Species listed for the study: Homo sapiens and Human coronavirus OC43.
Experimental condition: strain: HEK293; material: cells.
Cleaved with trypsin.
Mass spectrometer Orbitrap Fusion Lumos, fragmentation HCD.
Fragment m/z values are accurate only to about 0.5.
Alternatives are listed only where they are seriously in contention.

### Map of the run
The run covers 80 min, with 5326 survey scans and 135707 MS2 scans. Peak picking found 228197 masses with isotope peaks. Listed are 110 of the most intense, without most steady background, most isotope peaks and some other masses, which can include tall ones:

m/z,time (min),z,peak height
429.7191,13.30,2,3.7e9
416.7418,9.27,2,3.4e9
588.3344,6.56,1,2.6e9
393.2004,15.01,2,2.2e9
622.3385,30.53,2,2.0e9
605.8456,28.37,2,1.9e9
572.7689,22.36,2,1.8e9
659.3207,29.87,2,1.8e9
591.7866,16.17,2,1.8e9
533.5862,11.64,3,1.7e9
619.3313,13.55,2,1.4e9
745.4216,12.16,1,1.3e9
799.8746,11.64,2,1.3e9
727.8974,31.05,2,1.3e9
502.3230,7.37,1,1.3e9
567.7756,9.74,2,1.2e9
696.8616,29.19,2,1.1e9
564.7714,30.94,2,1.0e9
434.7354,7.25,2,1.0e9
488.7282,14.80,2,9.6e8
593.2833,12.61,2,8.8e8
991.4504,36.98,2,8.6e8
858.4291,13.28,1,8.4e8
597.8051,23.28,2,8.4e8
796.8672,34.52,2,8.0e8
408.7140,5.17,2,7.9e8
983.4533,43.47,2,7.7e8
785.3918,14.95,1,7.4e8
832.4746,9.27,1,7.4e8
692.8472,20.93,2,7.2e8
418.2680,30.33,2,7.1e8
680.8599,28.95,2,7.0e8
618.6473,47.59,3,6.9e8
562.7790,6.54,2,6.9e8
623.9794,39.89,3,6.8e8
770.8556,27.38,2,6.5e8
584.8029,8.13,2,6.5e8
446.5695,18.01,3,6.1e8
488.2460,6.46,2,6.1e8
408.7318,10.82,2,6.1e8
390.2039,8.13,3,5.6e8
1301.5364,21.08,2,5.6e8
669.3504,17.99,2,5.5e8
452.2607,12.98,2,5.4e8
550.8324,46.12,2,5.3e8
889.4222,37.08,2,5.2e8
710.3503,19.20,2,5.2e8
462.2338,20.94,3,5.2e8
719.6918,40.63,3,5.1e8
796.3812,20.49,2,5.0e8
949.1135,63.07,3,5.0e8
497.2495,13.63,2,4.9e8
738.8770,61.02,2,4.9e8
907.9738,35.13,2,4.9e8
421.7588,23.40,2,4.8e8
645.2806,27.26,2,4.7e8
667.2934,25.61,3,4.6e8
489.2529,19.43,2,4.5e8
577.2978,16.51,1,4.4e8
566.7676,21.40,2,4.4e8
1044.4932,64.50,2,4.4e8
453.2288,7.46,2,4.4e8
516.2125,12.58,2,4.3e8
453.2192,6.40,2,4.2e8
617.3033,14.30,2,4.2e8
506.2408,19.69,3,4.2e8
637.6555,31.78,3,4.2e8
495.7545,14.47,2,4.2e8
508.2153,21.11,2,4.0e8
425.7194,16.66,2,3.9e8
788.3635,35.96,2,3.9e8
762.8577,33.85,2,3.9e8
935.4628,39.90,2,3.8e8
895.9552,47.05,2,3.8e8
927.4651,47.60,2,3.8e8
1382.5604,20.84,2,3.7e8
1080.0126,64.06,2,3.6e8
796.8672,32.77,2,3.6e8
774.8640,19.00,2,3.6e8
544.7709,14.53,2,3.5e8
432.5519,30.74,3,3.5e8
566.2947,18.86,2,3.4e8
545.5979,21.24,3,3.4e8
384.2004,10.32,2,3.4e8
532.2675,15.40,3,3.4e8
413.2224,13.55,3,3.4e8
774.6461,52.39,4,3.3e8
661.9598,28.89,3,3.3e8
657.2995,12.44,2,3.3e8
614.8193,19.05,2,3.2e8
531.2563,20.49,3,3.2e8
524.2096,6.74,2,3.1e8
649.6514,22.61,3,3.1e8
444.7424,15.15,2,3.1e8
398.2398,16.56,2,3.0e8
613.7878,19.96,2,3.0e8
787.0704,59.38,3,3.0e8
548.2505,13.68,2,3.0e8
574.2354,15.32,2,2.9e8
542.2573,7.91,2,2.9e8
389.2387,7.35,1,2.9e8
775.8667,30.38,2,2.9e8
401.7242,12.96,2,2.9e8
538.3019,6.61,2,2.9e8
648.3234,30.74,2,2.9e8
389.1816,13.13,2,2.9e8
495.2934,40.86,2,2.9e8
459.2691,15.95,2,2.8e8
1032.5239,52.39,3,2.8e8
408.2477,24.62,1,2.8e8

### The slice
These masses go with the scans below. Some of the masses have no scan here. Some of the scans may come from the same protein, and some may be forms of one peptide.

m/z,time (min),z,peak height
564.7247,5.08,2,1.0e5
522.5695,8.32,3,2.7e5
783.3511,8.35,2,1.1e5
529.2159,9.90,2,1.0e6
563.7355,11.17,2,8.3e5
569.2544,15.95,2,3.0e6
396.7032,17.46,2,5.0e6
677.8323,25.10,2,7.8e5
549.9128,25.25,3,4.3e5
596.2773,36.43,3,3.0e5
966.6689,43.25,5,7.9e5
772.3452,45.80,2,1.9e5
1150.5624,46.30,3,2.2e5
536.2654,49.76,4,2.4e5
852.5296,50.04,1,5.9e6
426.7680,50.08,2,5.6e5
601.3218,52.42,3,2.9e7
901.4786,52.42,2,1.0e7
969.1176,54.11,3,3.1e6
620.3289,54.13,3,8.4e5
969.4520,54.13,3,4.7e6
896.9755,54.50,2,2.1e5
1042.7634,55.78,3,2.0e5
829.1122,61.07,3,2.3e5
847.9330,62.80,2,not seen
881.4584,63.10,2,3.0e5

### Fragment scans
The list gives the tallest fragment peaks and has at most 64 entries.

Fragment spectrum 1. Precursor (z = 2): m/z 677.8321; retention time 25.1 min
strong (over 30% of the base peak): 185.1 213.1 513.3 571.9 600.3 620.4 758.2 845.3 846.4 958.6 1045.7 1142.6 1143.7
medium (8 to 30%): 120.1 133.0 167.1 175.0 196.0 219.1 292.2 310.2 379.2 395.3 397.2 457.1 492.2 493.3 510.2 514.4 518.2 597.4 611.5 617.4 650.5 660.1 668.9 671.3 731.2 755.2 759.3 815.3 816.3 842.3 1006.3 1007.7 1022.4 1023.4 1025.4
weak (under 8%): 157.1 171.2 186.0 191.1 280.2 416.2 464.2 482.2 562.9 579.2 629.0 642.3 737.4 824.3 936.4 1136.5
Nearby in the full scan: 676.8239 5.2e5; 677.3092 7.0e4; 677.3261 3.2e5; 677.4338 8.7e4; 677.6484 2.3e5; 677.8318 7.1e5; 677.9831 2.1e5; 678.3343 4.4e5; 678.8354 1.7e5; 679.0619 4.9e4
Candidate: VLPEAGAGEDSPGR (99%)
Labelled peaks: 175.0: y1, 416.2: y4, 845.3: y9, 1142.6: y12, 571.9: y12^2, 213.1: b2, 310.2: b3, 510.2: b5, 824.3: b9, 157.1: y1-H2O, 513.3: y5-H2O, 642.3: y6-H2O, 562.9: y12-H2O^2, 292.2: b3-H2O, 492.2: b5-H2O, 620.4: b7-H2O, 185.1: a2, 482.2: a5, 668.9: precursor-H2O^2, 493.3: b5-H2O M+1, 514.4: y5-H2O M+1, 846.4: y9 M+1, 1143.7: y12 M+1

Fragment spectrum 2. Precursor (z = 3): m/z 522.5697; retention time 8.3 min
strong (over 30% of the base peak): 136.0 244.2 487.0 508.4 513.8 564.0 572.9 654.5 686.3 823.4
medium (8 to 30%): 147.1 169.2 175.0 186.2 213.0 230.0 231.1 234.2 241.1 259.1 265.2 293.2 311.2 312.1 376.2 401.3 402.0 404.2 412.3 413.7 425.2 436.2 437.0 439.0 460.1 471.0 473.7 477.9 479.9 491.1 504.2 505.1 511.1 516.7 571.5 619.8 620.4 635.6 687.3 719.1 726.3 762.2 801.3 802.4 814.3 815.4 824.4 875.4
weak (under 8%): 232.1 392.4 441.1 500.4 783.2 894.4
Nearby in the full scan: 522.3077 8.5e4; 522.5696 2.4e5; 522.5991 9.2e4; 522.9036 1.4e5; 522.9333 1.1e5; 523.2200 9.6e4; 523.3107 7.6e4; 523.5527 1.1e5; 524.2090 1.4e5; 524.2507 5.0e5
Candidate: EEYEGSGKPESEPK (99%)
Labelled peaks: 147.1: y1, 244.2: y2, 460.1: y4, 686.3: y6, 814.3: y7, 436.2: y8^2, 508.4: y10^2, 572.9: y11^2, 654.5: y12^2, 719.1: y13^2, 259.1: b2, 441.1: b8^2, 241.1: b2-H2O, 404.2: b3-H2O, 479.9: y9^2 or y13^3, 516.7: precursor-H2O^3, 136.0: imm. Y, 687.3: y6 M+1, 815.4: y7 M+1

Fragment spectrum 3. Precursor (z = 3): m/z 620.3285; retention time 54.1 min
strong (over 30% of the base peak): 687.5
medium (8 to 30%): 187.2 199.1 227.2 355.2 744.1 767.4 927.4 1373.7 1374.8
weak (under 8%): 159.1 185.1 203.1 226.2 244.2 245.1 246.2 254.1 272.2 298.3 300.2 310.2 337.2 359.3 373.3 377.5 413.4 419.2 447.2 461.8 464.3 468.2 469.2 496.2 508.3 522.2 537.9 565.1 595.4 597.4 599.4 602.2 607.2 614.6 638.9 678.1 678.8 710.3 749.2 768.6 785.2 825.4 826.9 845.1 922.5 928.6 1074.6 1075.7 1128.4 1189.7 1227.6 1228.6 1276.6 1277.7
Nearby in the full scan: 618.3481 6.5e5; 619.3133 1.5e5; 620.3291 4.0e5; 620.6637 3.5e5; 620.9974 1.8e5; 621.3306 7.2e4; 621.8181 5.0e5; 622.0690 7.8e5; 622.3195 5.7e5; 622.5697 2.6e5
Candidate: (cam)-LTTLPSDFC(cam)GLTHLVK (85%); something else (15%)
Labelled peaks: 246.2: y2, 359.3: y3, 597.4: y5, 710.3: y6, 927.4: y8, 464.3: y8^2, 1074.6: y9, 1189.7: y10, 595.4: y10^2, 1276.6: y11, 638.9: y11^2, 1373.7: y12, 687.5: y12^2, 744.1: y13^2, 845.1: y15^2, 272.2: b2, 373.3: b3, 187.2: b3^2, 254.1: b2-H2O, 355.2: b3-H2O, 244.2: a2, 767.4: y7 or b7-H2O, 1075.7: y9 M+1, 1277.7: y11 M+1

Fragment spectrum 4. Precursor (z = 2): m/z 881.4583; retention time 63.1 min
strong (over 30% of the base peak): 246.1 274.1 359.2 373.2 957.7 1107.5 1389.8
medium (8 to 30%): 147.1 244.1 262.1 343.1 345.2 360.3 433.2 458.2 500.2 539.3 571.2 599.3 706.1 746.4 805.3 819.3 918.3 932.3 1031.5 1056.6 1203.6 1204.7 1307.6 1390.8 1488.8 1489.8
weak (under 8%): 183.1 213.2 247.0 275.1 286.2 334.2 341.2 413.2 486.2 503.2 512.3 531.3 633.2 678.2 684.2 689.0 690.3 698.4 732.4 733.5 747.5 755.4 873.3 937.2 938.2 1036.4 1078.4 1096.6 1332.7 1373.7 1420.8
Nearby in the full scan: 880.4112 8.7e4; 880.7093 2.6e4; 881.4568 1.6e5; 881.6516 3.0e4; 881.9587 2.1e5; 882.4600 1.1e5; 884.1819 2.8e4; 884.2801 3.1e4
Candidate: C(cam)LVGEFVSDALLVPDK (99%)
Labelled peaks: 147.1: y1, 262.1: y2, 359.2: y3, 458.2: y4, 571.2: y5, 755.4: y7, 957.7: y9, 1056.6: y10, 1203.6: y11, 1332.7: y12, 1389.8: y13, 1488.8: y14, 274.1: b2, 373.2: b3, 805.3: b7, 1078.4: b10, 244.1: y2-H2O, 341.2: y3-H2O, 413.2: b4-NH3, 246.1: a2, 345.2: a3, 531.3: a5, 360.3: y3 M+1, 1204.7: y11 M+1, 1390.8: y13 M+1, 1489.8: y14 M+1

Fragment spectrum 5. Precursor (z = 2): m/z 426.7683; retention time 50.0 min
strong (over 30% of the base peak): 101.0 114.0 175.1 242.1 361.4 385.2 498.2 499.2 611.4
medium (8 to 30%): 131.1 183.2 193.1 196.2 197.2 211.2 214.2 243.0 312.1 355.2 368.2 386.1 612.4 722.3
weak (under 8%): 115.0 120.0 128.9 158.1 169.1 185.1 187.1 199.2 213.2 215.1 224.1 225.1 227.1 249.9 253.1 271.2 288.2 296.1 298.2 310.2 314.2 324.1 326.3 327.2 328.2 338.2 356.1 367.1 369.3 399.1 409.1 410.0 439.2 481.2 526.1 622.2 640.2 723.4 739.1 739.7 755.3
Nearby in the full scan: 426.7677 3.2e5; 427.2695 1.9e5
Candidate: (ac)-AQILPIR (95%)
Labelled peaks: 175.1: y1, 288.2: y2, 385.2: y3, 498.2: y4, 611.4: y5, 114.0: b1, 242.1: b2, 355.2: b3, 158.1: y1-NH3, 271.2: y2-NH3, 368.2: y3-NH3, 224.1: b2-H2O, 338.2: b3-NH3, 214.2: a2, 356.1: b3 M+1, 369.3: y3-NH3 M+1, 386.1: y3 M+1, 499.2: y4 M+1, 612.4: y5 M+1

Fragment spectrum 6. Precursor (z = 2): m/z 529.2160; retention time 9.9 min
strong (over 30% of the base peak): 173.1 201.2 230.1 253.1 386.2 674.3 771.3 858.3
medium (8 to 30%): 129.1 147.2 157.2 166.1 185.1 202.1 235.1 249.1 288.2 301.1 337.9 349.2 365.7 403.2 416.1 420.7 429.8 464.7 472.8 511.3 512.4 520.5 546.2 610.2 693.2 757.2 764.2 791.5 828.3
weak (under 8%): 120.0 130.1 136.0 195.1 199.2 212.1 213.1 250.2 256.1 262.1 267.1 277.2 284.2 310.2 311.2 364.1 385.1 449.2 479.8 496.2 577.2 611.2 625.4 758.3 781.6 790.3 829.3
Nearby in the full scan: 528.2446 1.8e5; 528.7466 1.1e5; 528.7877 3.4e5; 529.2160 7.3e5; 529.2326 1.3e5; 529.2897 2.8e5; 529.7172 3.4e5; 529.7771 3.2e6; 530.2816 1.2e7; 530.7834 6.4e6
Candidate: DNAFNM(ox)SDK (99%)
Labelled peaks: 147.2: y1, 262.1: y2, 349.2: y3, 496.2: y4, 610.2: y5, 757.2: y6, 828.3: y7, 230.1: b2, 301.1: b3, 129.1: y1-H2O, 212.1: b2-H2O, 213.1: b2-NH3, 284.2: b3-NH3, 520.5: precursor-H2O^2, 120.0: imm. F, 611.2: y5 M+1, 758.3: y6 M+1, 829.3: y7 M+1

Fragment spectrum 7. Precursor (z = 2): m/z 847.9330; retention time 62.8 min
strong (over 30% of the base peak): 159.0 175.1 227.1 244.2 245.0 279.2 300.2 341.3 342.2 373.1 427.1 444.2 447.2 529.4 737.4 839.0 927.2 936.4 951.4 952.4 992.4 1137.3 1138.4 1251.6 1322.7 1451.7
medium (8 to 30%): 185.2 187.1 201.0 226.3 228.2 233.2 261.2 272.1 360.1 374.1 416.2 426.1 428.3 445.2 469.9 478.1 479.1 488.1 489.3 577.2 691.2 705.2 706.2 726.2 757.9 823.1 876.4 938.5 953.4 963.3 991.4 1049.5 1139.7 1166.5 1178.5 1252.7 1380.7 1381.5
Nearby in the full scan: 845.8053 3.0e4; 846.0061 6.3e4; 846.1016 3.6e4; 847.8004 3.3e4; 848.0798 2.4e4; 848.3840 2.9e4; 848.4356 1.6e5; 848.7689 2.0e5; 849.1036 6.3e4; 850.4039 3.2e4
Candidate: ALEVPTDGNAGLLAEPQ (90%)
Labelled peaks: 244.2: y2, 373.1: y3, 444.2: y4, 185.2: b2, 726.2: b7, 1138.4: b12, 1251.6: b13, 1322.7: b14, 1451.7: b15, 227.1: y2-NH3, 426.1: y4-H2O, 427.1: y4-NH3, 839.0: precursor-H2O^2, 445.2: y4 M+1, 1252.7: b13 M+1

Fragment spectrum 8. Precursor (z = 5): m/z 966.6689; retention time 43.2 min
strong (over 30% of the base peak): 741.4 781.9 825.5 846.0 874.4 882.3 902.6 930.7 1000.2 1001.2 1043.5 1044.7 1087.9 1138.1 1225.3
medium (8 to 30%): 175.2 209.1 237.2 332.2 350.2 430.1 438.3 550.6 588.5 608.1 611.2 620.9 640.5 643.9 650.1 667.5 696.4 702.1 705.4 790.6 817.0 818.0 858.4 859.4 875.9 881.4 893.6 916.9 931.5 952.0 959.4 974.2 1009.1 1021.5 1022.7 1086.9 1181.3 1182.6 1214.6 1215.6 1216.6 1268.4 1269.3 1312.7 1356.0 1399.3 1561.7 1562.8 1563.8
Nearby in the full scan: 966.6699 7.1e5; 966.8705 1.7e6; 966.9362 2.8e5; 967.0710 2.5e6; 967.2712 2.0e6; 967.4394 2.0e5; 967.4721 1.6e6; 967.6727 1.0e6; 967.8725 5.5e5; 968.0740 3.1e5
Candidate: no reliable match

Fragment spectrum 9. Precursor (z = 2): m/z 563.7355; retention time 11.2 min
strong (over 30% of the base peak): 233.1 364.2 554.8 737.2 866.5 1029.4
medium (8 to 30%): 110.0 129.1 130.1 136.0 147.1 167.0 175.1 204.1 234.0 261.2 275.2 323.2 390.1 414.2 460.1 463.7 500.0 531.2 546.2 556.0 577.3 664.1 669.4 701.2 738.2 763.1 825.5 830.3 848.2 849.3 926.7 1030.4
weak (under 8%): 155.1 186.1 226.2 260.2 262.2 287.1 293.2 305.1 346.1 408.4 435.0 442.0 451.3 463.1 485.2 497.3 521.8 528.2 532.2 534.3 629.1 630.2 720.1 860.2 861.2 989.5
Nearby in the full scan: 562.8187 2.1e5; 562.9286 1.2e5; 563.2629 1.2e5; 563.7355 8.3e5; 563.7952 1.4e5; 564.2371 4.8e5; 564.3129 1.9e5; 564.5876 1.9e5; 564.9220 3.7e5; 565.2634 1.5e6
Candidate: PYEC(cam)NVC(cam)GK (99%)
Labelled peaks: 147.1: y1, 204.1: y2, 364.2: y3, 463.1: y4, 577.3: y5, 737.2: y6, 866.5: y7, 1029.4: y8, 261.2: b2, 390.1: b3, 664.1: b5, 763.1: b6, 129.1: y1-H2O, 130.1: y1-NH3, 186.1: y2-H2O, 346.1: y3-H2O, 720.1: y6-NH3, 848.2: y7-H2O, 233.1: a2, 554.8: precursor-H2O^2, 136.0: imm. Y, 738.2: y6 M+1, 1030.4: y8 M+1

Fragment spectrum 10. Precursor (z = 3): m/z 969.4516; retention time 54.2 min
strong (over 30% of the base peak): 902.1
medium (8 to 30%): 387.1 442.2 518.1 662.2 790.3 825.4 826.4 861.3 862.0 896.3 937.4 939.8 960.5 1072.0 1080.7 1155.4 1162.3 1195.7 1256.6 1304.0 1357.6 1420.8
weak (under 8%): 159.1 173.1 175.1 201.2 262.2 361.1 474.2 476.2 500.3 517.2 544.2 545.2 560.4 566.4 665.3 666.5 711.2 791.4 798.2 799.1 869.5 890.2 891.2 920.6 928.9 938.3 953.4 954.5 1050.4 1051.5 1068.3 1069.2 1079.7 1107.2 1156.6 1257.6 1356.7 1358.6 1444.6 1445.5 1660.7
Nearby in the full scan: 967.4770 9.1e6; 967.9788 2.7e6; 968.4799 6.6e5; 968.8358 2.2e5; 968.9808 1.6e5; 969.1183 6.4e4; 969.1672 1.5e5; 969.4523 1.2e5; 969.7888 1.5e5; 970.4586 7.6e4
Candidate: SIFSGIGSTAEPVSQSTTSDYQ(deam)WDVSR (60%); SIFSGIGSTAEPVSQ(deam)STTSDYQWDVSR (25%); SIFSGIGSTAEPVSQSTTSDYQWDVSR picked at isotope +1 (10%)
Labelled peaks for the leading candidate: 175.1: y1, 262.2: y2, 361.1: y3, 476.2: y4, 1660.7: y14, 928.9: y16^2, 1079.7: y19^2, 201.2: b2, 1050.4: b11, 825.4: b17^2, 937.4: y7-NH3, 474.2: b5-H2O, 1444.6: b15-NH3, 1357.6: b26-H2O^2, 173.1: a2, 662.2: y5 or b7, 159.1: imm. W, 938.3: y7-NH3 M+1

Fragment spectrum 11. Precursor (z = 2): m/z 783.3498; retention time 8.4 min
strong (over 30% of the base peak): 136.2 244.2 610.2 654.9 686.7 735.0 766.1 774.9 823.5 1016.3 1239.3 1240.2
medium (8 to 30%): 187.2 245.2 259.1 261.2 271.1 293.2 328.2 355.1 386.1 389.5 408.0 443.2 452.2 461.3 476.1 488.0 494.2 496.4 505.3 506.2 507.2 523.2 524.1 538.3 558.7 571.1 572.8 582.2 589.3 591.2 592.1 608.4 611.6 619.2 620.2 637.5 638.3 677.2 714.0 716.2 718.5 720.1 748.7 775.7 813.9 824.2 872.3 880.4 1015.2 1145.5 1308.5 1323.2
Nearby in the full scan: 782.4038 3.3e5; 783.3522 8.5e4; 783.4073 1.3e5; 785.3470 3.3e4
The same neutral mass as scan 2, at another charge and at about the same time. Shared peaks include that scan's b2, y2 and y11^2.
Candidate: EEYEGSGKPESEPK (98%)
Labelled peaks: 244.2: y2, 589.3: y5, 408.0: y7^2, 572.8: y11^2, 259.1: b2, 608.4: b5, 880.4: b8, 443.2: y4-NH3, 677.2: b6-H2O, 523.2: a4, 136.2: imm. Y

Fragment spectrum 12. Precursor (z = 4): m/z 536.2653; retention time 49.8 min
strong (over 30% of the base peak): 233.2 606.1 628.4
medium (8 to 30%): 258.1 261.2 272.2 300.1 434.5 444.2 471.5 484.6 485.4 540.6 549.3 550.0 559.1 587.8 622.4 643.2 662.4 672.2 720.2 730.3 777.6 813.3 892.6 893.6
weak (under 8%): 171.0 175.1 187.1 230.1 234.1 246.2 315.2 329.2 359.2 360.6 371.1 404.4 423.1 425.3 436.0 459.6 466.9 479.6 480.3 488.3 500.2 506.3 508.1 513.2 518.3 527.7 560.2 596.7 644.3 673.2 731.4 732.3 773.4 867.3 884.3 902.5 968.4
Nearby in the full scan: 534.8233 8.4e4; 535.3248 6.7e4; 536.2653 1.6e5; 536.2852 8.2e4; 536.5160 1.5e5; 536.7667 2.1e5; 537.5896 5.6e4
Candidate: LFPC(cam)ADDLLETHSHFLAR (99%)
Labelled peaks: 175.1: y1, 246.2: y2, 359.2: y3, 506.3: y4, 643.2: y5, 730.3: y6, 867.3: y7, 434.5: y7^2, 968.4: y8, 484.6: y8^2, 549.3: y9^2, 606.1: y10^2, 662.4: y11^2, 720.2: y12^2, 777.6: y13^2, 813.3: y14^2, 628.4: y16^3, 261.2: b2, 518.3: b4, 587.8: b10^2, 488.3: y4-H2O, 500.2: b4-H2O, 233.2: a2, 892.6: b15^2 or y15^2, 731.4: y6 M+1

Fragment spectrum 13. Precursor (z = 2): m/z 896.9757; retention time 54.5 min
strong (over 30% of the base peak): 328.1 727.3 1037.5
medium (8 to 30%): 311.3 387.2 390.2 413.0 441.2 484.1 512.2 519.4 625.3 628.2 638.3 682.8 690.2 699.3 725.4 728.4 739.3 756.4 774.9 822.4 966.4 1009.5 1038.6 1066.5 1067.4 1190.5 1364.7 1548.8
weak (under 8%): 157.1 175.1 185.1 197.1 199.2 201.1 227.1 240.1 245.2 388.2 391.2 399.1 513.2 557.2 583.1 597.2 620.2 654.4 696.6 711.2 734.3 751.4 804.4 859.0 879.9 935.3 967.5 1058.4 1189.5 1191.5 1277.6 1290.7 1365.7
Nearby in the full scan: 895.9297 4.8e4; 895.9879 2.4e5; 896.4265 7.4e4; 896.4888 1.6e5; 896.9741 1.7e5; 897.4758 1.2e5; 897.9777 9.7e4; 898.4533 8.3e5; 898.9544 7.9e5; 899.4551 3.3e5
Candidate: REEAAAVPAAAPDDLALL (99%)
Labelled peaks: 245.2: y2, 756.4: y7, 1066.5: y11, 557.2: b5, 628.2: b6, 727.3: b7, 966.4: b10, 1037.5: b11, 519.4: b11^2, 625.3: b13^2, 1364.7: b14, 682.8: b14^2, 1548.8: b16, 774.9: b16^2, 227.1: y2-H2O, 387.2: a3, 699.3: a7, 739.3: b15^2 or y7-NH3, 728.4: b7 M+1, 967.5: b10 M+1, 1038.6: b11 M+1, 1067.4: y11 M+1, 1365.7: b14 M+1

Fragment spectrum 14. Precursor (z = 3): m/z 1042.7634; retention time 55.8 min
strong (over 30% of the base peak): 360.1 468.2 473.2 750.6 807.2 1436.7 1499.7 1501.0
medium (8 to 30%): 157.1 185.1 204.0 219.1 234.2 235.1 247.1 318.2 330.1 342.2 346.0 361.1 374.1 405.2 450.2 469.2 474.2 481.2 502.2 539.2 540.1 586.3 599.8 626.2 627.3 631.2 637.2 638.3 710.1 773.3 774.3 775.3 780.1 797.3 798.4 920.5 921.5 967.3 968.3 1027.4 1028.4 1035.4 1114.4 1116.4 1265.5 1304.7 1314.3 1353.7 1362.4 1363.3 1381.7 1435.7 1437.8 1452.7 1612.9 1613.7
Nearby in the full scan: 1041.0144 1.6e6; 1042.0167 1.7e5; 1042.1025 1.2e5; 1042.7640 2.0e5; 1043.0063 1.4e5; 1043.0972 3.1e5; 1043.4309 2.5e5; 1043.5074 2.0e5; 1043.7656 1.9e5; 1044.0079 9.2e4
Candidate: SPYGPPPTGLFDDDDGDDDDDFFSAPHSK (99%)
Labelled peaks: 234.2: y2, 468.2: y4, 539.2: y5, 626.2: y6, 773.3: y7, 920.5: y8, 1035.4: y9, 1265.5: y11, 185.1: b2, 405.2: b4, 502.2: b5, 797.3: b8, 967.3: b10, 1114.4: b11, 450.2: y4-H2O, 1362.4: y12-H2O, 330.1: b3-H2O, 807.2: b16-H2O^2, 157.1: a2, 469.2: y4 M+1, 627.3: y6 M+1, 774.3: y7 M+1, 921.5: y8 M+1, 1363.3: y12-H2O M+1

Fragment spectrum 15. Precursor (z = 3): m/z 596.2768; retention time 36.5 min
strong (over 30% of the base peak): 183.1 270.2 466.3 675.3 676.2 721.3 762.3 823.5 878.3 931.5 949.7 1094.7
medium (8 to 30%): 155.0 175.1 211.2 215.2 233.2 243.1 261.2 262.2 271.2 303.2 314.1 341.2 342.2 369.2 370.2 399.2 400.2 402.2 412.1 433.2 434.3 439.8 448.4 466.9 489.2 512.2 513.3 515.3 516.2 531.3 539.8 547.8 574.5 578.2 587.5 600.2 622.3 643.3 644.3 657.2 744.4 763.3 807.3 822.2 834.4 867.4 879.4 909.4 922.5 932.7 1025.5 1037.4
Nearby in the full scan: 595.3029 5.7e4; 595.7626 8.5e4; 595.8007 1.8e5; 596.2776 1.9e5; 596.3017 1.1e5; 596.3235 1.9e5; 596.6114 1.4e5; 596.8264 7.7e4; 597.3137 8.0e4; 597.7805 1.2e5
Candidate: SRDSPGYDFSC(cam)LVQR (99%)
Labelled peaks: 175.1: y1, 303.2: y2, 402.2: y3, 515.3: y4, 675.3: y5, 762.3: y6, 909.4: y7, 600.2: b6, 878.3: b8, 439.8: b8^2, 1025.5: b9, 807.3: b14^2, 547.8: b10-H2O^2, 879.4: b8 M+1

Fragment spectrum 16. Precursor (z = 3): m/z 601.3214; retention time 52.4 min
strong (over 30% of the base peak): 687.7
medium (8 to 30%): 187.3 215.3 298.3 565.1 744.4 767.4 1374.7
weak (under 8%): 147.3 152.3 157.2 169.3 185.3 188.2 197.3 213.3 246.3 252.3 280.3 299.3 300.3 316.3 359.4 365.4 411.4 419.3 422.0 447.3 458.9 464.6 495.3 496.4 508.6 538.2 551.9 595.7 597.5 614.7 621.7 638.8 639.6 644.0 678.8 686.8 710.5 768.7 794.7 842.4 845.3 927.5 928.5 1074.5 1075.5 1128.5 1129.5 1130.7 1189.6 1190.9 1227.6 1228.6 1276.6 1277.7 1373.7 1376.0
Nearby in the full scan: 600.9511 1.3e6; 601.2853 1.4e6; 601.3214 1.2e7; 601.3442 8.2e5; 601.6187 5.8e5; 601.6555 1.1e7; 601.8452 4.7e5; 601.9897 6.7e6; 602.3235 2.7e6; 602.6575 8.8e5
Compared with scan 3, the neutral mass is about 57.02 Da lighter. Recurring here: that scan's y5, y8, y10, y11, y11^2, y12, y12^2 and y13^2. Moved by the same mass: scan 3's b3 to 316.3.
Candidate: LTTLPSDFC(cam)GLTHLVK (99%)
Labelled peaks: 147.3: y1, 246.3: y2, 359.4: y3, 597.5: y5, 767.4: y7, 927.5: y8, 1189.6: y10, 1276.6: y11, 638.8: y11^2, 1373.7: y12, 687.7: y12^2, 744.4: y13^2, 794.7: y14^2, 316.3: b3, 298.3: b3-H2O, 187.3: a2, 215.3: b2 or b4^2, 928.5: y8 M+1, 1277.7: y11 M+1

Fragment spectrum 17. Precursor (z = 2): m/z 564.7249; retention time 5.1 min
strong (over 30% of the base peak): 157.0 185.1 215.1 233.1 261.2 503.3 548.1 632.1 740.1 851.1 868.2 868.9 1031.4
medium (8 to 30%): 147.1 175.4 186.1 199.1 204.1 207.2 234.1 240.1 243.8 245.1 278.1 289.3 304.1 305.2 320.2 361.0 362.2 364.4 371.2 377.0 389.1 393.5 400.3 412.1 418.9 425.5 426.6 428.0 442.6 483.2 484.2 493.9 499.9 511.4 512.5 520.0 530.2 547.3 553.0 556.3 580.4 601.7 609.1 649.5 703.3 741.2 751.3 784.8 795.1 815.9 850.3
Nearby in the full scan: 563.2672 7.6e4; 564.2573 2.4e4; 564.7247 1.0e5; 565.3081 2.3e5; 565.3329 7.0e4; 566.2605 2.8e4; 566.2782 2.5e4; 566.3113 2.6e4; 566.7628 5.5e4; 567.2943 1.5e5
Candidate: PYQC(cam)DTC(cam)GK (70%); PYQC(cam)SEC(cam)GK (15%)
Labelled peaks for the leading candidate: 147.1: y1, 204.1: y2, 364.4: y3, 580.4: y5, 740.1: y6, 868.2: y7, 1031.4: y8, 261.2: b2, 389.1: b3, 850.3: y7-H2O, 371.2: b3-H2O, 233.1: a2, 741.2: y6 M+1

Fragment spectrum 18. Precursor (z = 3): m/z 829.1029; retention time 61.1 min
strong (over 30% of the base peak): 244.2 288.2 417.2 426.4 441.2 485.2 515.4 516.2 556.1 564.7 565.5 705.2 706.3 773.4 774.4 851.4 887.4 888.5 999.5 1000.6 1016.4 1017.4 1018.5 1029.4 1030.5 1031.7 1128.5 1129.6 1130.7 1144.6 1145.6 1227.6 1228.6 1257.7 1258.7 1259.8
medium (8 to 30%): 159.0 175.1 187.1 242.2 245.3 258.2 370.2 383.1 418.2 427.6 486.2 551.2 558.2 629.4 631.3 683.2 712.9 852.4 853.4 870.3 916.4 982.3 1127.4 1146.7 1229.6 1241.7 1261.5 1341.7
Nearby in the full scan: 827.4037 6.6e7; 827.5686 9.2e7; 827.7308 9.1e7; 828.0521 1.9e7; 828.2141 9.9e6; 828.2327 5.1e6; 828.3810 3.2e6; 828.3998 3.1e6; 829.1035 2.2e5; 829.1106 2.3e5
Candidate: SVYAHFPINVVIQEN(deam)GSLVEIR (45%); SVYAHFPIN(deam)VVIQENGSLVEIR (25%); something else (30%)
Labelled peaks for the leading candidate: 175.1: y1, 288.2: y2, 417.2: y3, 516.2: y4, 629.4: y5, 773.4: y7, 888.5: y8, 1017.4: y9, 1145.6: y10, 1258.7: y11, 712.9: y19^3, 187.1: b2, 558.2: b5, 705.2: b6, 1029.4: b9, 515.4: b9^2, 1128.5: b10, 564.7: b10^2, 1227.6: b11, 870.3: y8-H2O, 1127.4: y10-H2O, 159.0: a2, 418.2: y3 M+1, 1018.5: y9 M+1, 1146.7: y10 M+1, 1259.8: y11 M+1

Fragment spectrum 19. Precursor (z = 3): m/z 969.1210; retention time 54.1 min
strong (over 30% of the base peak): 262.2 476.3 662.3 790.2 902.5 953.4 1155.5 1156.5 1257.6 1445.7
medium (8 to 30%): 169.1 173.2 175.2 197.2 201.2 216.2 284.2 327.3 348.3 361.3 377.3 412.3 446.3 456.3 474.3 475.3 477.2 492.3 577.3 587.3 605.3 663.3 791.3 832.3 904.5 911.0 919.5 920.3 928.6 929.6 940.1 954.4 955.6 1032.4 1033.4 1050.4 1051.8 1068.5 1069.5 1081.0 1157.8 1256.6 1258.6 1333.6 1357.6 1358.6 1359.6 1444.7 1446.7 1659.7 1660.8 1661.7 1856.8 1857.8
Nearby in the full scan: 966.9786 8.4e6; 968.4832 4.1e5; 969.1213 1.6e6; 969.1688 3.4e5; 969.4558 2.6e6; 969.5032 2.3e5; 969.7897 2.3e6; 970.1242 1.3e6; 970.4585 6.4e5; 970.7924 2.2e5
Candidate: SIFSGIGSTAEPVSQSTTSDYQWDVSR (99%)
Labelled peaks: 175.2: y1, 262.2: y2, 361.3: y3, 476.3: y4, 790.2: y6, 953.4: y7, 1068.5: y8, 1155.5: y9, 1256.6: y10, 1357.6: y11, 1444.7: y12, 1659.7: y14, 928.6: y16^2, 201.2: b2, 348.3: b3, 492.3: b5, 605.3: b6, 1333.6: b14, 474.3: b5-H2O, 587.3: b6-H2O, 832.3: b9-H2O, 1032.4: b11-H2O, 173.2: a2, 577.3: a6, 662.3: y5 or b7, 919.5: b19^2 or y16-H2O^2, 1050.4: b11 or y8-H2O, 477.2: y4 M+1, 791.3: y6 M+1

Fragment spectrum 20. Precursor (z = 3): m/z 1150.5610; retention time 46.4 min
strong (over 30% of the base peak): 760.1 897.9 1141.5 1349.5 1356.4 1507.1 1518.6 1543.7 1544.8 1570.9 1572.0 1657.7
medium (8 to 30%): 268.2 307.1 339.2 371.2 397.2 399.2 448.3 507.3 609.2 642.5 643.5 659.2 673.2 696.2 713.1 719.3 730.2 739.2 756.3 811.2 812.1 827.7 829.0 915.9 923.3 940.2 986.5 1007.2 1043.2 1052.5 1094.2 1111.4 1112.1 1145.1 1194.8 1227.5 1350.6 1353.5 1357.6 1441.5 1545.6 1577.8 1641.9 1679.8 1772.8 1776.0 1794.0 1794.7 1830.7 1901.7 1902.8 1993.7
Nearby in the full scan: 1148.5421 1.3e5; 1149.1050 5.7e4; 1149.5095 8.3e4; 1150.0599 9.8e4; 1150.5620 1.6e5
Candidate: QNTAPGALPPDTLAEAQPPSHPPSFNGEGLEGPR (85%); something else (15%)
Labelled peaks: 1356.4: y13, 1052.5: y20^2, 1194.8: y23^2, 1349.5: y26^2, 1441.5: y28^2, 1518.6: y30^2, 1772.8: b18, 1043.2: y20-H2O^2, 1544.8: y31-H2O^2, 397.2: b4-H2O, 1657.7: b17-H2O, 1357.6: y13 M+1

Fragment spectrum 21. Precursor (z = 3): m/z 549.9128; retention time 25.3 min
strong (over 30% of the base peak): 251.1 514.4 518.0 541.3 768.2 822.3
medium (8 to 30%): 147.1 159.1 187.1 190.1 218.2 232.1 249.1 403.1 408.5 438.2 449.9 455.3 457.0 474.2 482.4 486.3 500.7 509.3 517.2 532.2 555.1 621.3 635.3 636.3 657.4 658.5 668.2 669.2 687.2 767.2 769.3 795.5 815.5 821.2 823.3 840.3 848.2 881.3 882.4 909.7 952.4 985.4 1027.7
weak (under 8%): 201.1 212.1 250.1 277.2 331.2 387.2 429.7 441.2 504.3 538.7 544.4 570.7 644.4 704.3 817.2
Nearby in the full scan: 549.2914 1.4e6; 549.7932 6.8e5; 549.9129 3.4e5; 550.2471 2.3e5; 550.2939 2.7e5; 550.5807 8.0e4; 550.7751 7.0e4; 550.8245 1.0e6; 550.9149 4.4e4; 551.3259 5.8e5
Candidate: DYQTLPDGHM(ox)PAMR (85%); something else (15%)
Labelled peaks: 474.2: y4, 570.7: y10^2, 767.2: y13^2, 636.3: b11^2, 251.1: a2, 408.5: y7^2 or b7-H2O^2, 514.4: y9^2 or b9^2, 621.3: y5 or b5

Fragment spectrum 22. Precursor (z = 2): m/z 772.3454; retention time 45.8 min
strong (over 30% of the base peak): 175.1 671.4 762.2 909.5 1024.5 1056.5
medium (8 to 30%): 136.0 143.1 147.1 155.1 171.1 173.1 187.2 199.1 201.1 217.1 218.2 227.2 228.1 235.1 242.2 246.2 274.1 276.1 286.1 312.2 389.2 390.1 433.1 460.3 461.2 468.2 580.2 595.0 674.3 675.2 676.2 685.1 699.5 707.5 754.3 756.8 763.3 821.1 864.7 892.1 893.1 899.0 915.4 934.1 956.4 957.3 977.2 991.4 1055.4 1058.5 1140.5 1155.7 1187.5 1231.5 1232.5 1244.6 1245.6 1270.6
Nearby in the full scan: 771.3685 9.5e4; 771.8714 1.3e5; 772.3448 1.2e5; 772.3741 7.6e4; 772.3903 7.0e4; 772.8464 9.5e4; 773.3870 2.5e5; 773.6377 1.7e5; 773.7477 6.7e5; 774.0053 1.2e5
Against scan 15, this peptide measures about 243.13 Da lighter. Shared peaks include scan 15's y5, y6 and y7.
Candidate: DSPGYDFSC(cam)LVQR (99%)
Labelled peaks: 675.2: y5, 762.2: y6, 909.5: y7, 1024.5: y8, 1187.5: y9, 1244.6: y10, 671.4: y11^2, 286.1: y2-NH3, 754.3: a7, 175.1: y1 or a2, 136.0: imm. Y, 1245.6: y10 M+1

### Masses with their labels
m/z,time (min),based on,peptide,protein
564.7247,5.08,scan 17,PYQC(cam)DTC(cam)GK (uncertain),-
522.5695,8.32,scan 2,EEYEGSGKPESEPK,ARHGEF40
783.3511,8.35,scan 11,EEYEGSGKPESEPK,ARHGEF40
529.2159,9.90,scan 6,DNAFNM(ox)SDK,MOSPD2
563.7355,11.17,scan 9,PYEC(cam)NVC(cam)GK,ZNF146 (or a close relative)
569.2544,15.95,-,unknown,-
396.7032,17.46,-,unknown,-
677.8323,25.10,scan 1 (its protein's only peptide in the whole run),VLPEAGAGEDSPGR,THAP3 (rests on one peptide)
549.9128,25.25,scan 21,DYQTLPDGHM(ox)PAMR,ABLIM1
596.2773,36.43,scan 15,SRDSPGYDFSC(cam)LVQR,SCAP
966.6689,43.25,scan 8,unknown,-
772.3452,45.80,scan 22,DSPGYDFSC(cam)LVQR,SCAP
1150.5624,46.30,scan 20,QNTAPGALPPDTLAEAQPPSHPPSFNGEGLEGPR,ARHGEF18
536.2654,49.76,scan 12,LFPC(cam)ADDLLETHSHFLAR,ARHGEF18
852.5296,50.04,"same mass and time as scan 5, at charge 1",(ac)-AQILPIR,CLTC
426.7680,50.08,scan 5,(ac)-AQILPIR,CLTC
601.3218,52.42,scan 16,LTTLPSDFC(cam)GLTHLVK,LRRC59
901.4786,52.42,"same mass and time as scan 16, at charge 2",LTTLPSDFC(cam)GLTHLVK,LRRC59
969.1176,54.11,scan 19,SIFSGIGSTAEPVSQSTTSDYQWDVSR,MTDH
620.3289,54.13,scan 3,(cam)-LTTLPSDFC(cam)GLTHLVK,LRRC59
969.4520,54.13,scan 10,SIFSGIGSTAEPVSQSTTSDYQ(deam)WDVSR (modification uncertain),MTDH
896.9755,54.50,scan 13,REEAAAVPAAAPDDLALL,MTDH
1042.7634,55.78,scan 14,SPYGPPPTGLFDDDDGDDDDDFFSAPHSK,WASHC2A (or a close relative)
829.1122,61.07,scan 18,SVYAHFPINVVIQEN(deam)GSLVEIR (only a guess),"RPL9, if the peptide is right"
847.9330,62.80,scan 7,ALEVPTDGNAGLLAEPQ,APP
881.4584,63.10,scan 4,C(cam)LVGEFVSDALLVPDK,APP

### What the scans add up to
- Scans 4 and 7: 2 peptides of Amyloid-beta precursor protein (APP, P05067). These scans cover residues 17-33 and 117-132 of its 770 residues.
- Scans 10, 13 and 19: 2 peptides of Protein LYRIC (MTDH, Q86UE4). These scans cover residues 89-106 and 344-370 of its 582 residues.
- Scans 12 and 20: 2 peptides of Rho guanine nucleotide exchange factor 18 (ARHGEF18, Q6ZSZ5). These scans cover residues 491-508 and 1146-1179 of its 1361 residues.
- Scans 15 and 22: 2 peptides of Sterol regulatory element-binding protein cleavage-activating protein (SCAP, Q12770). These scans cover residues 904-918 of its 1279 residues.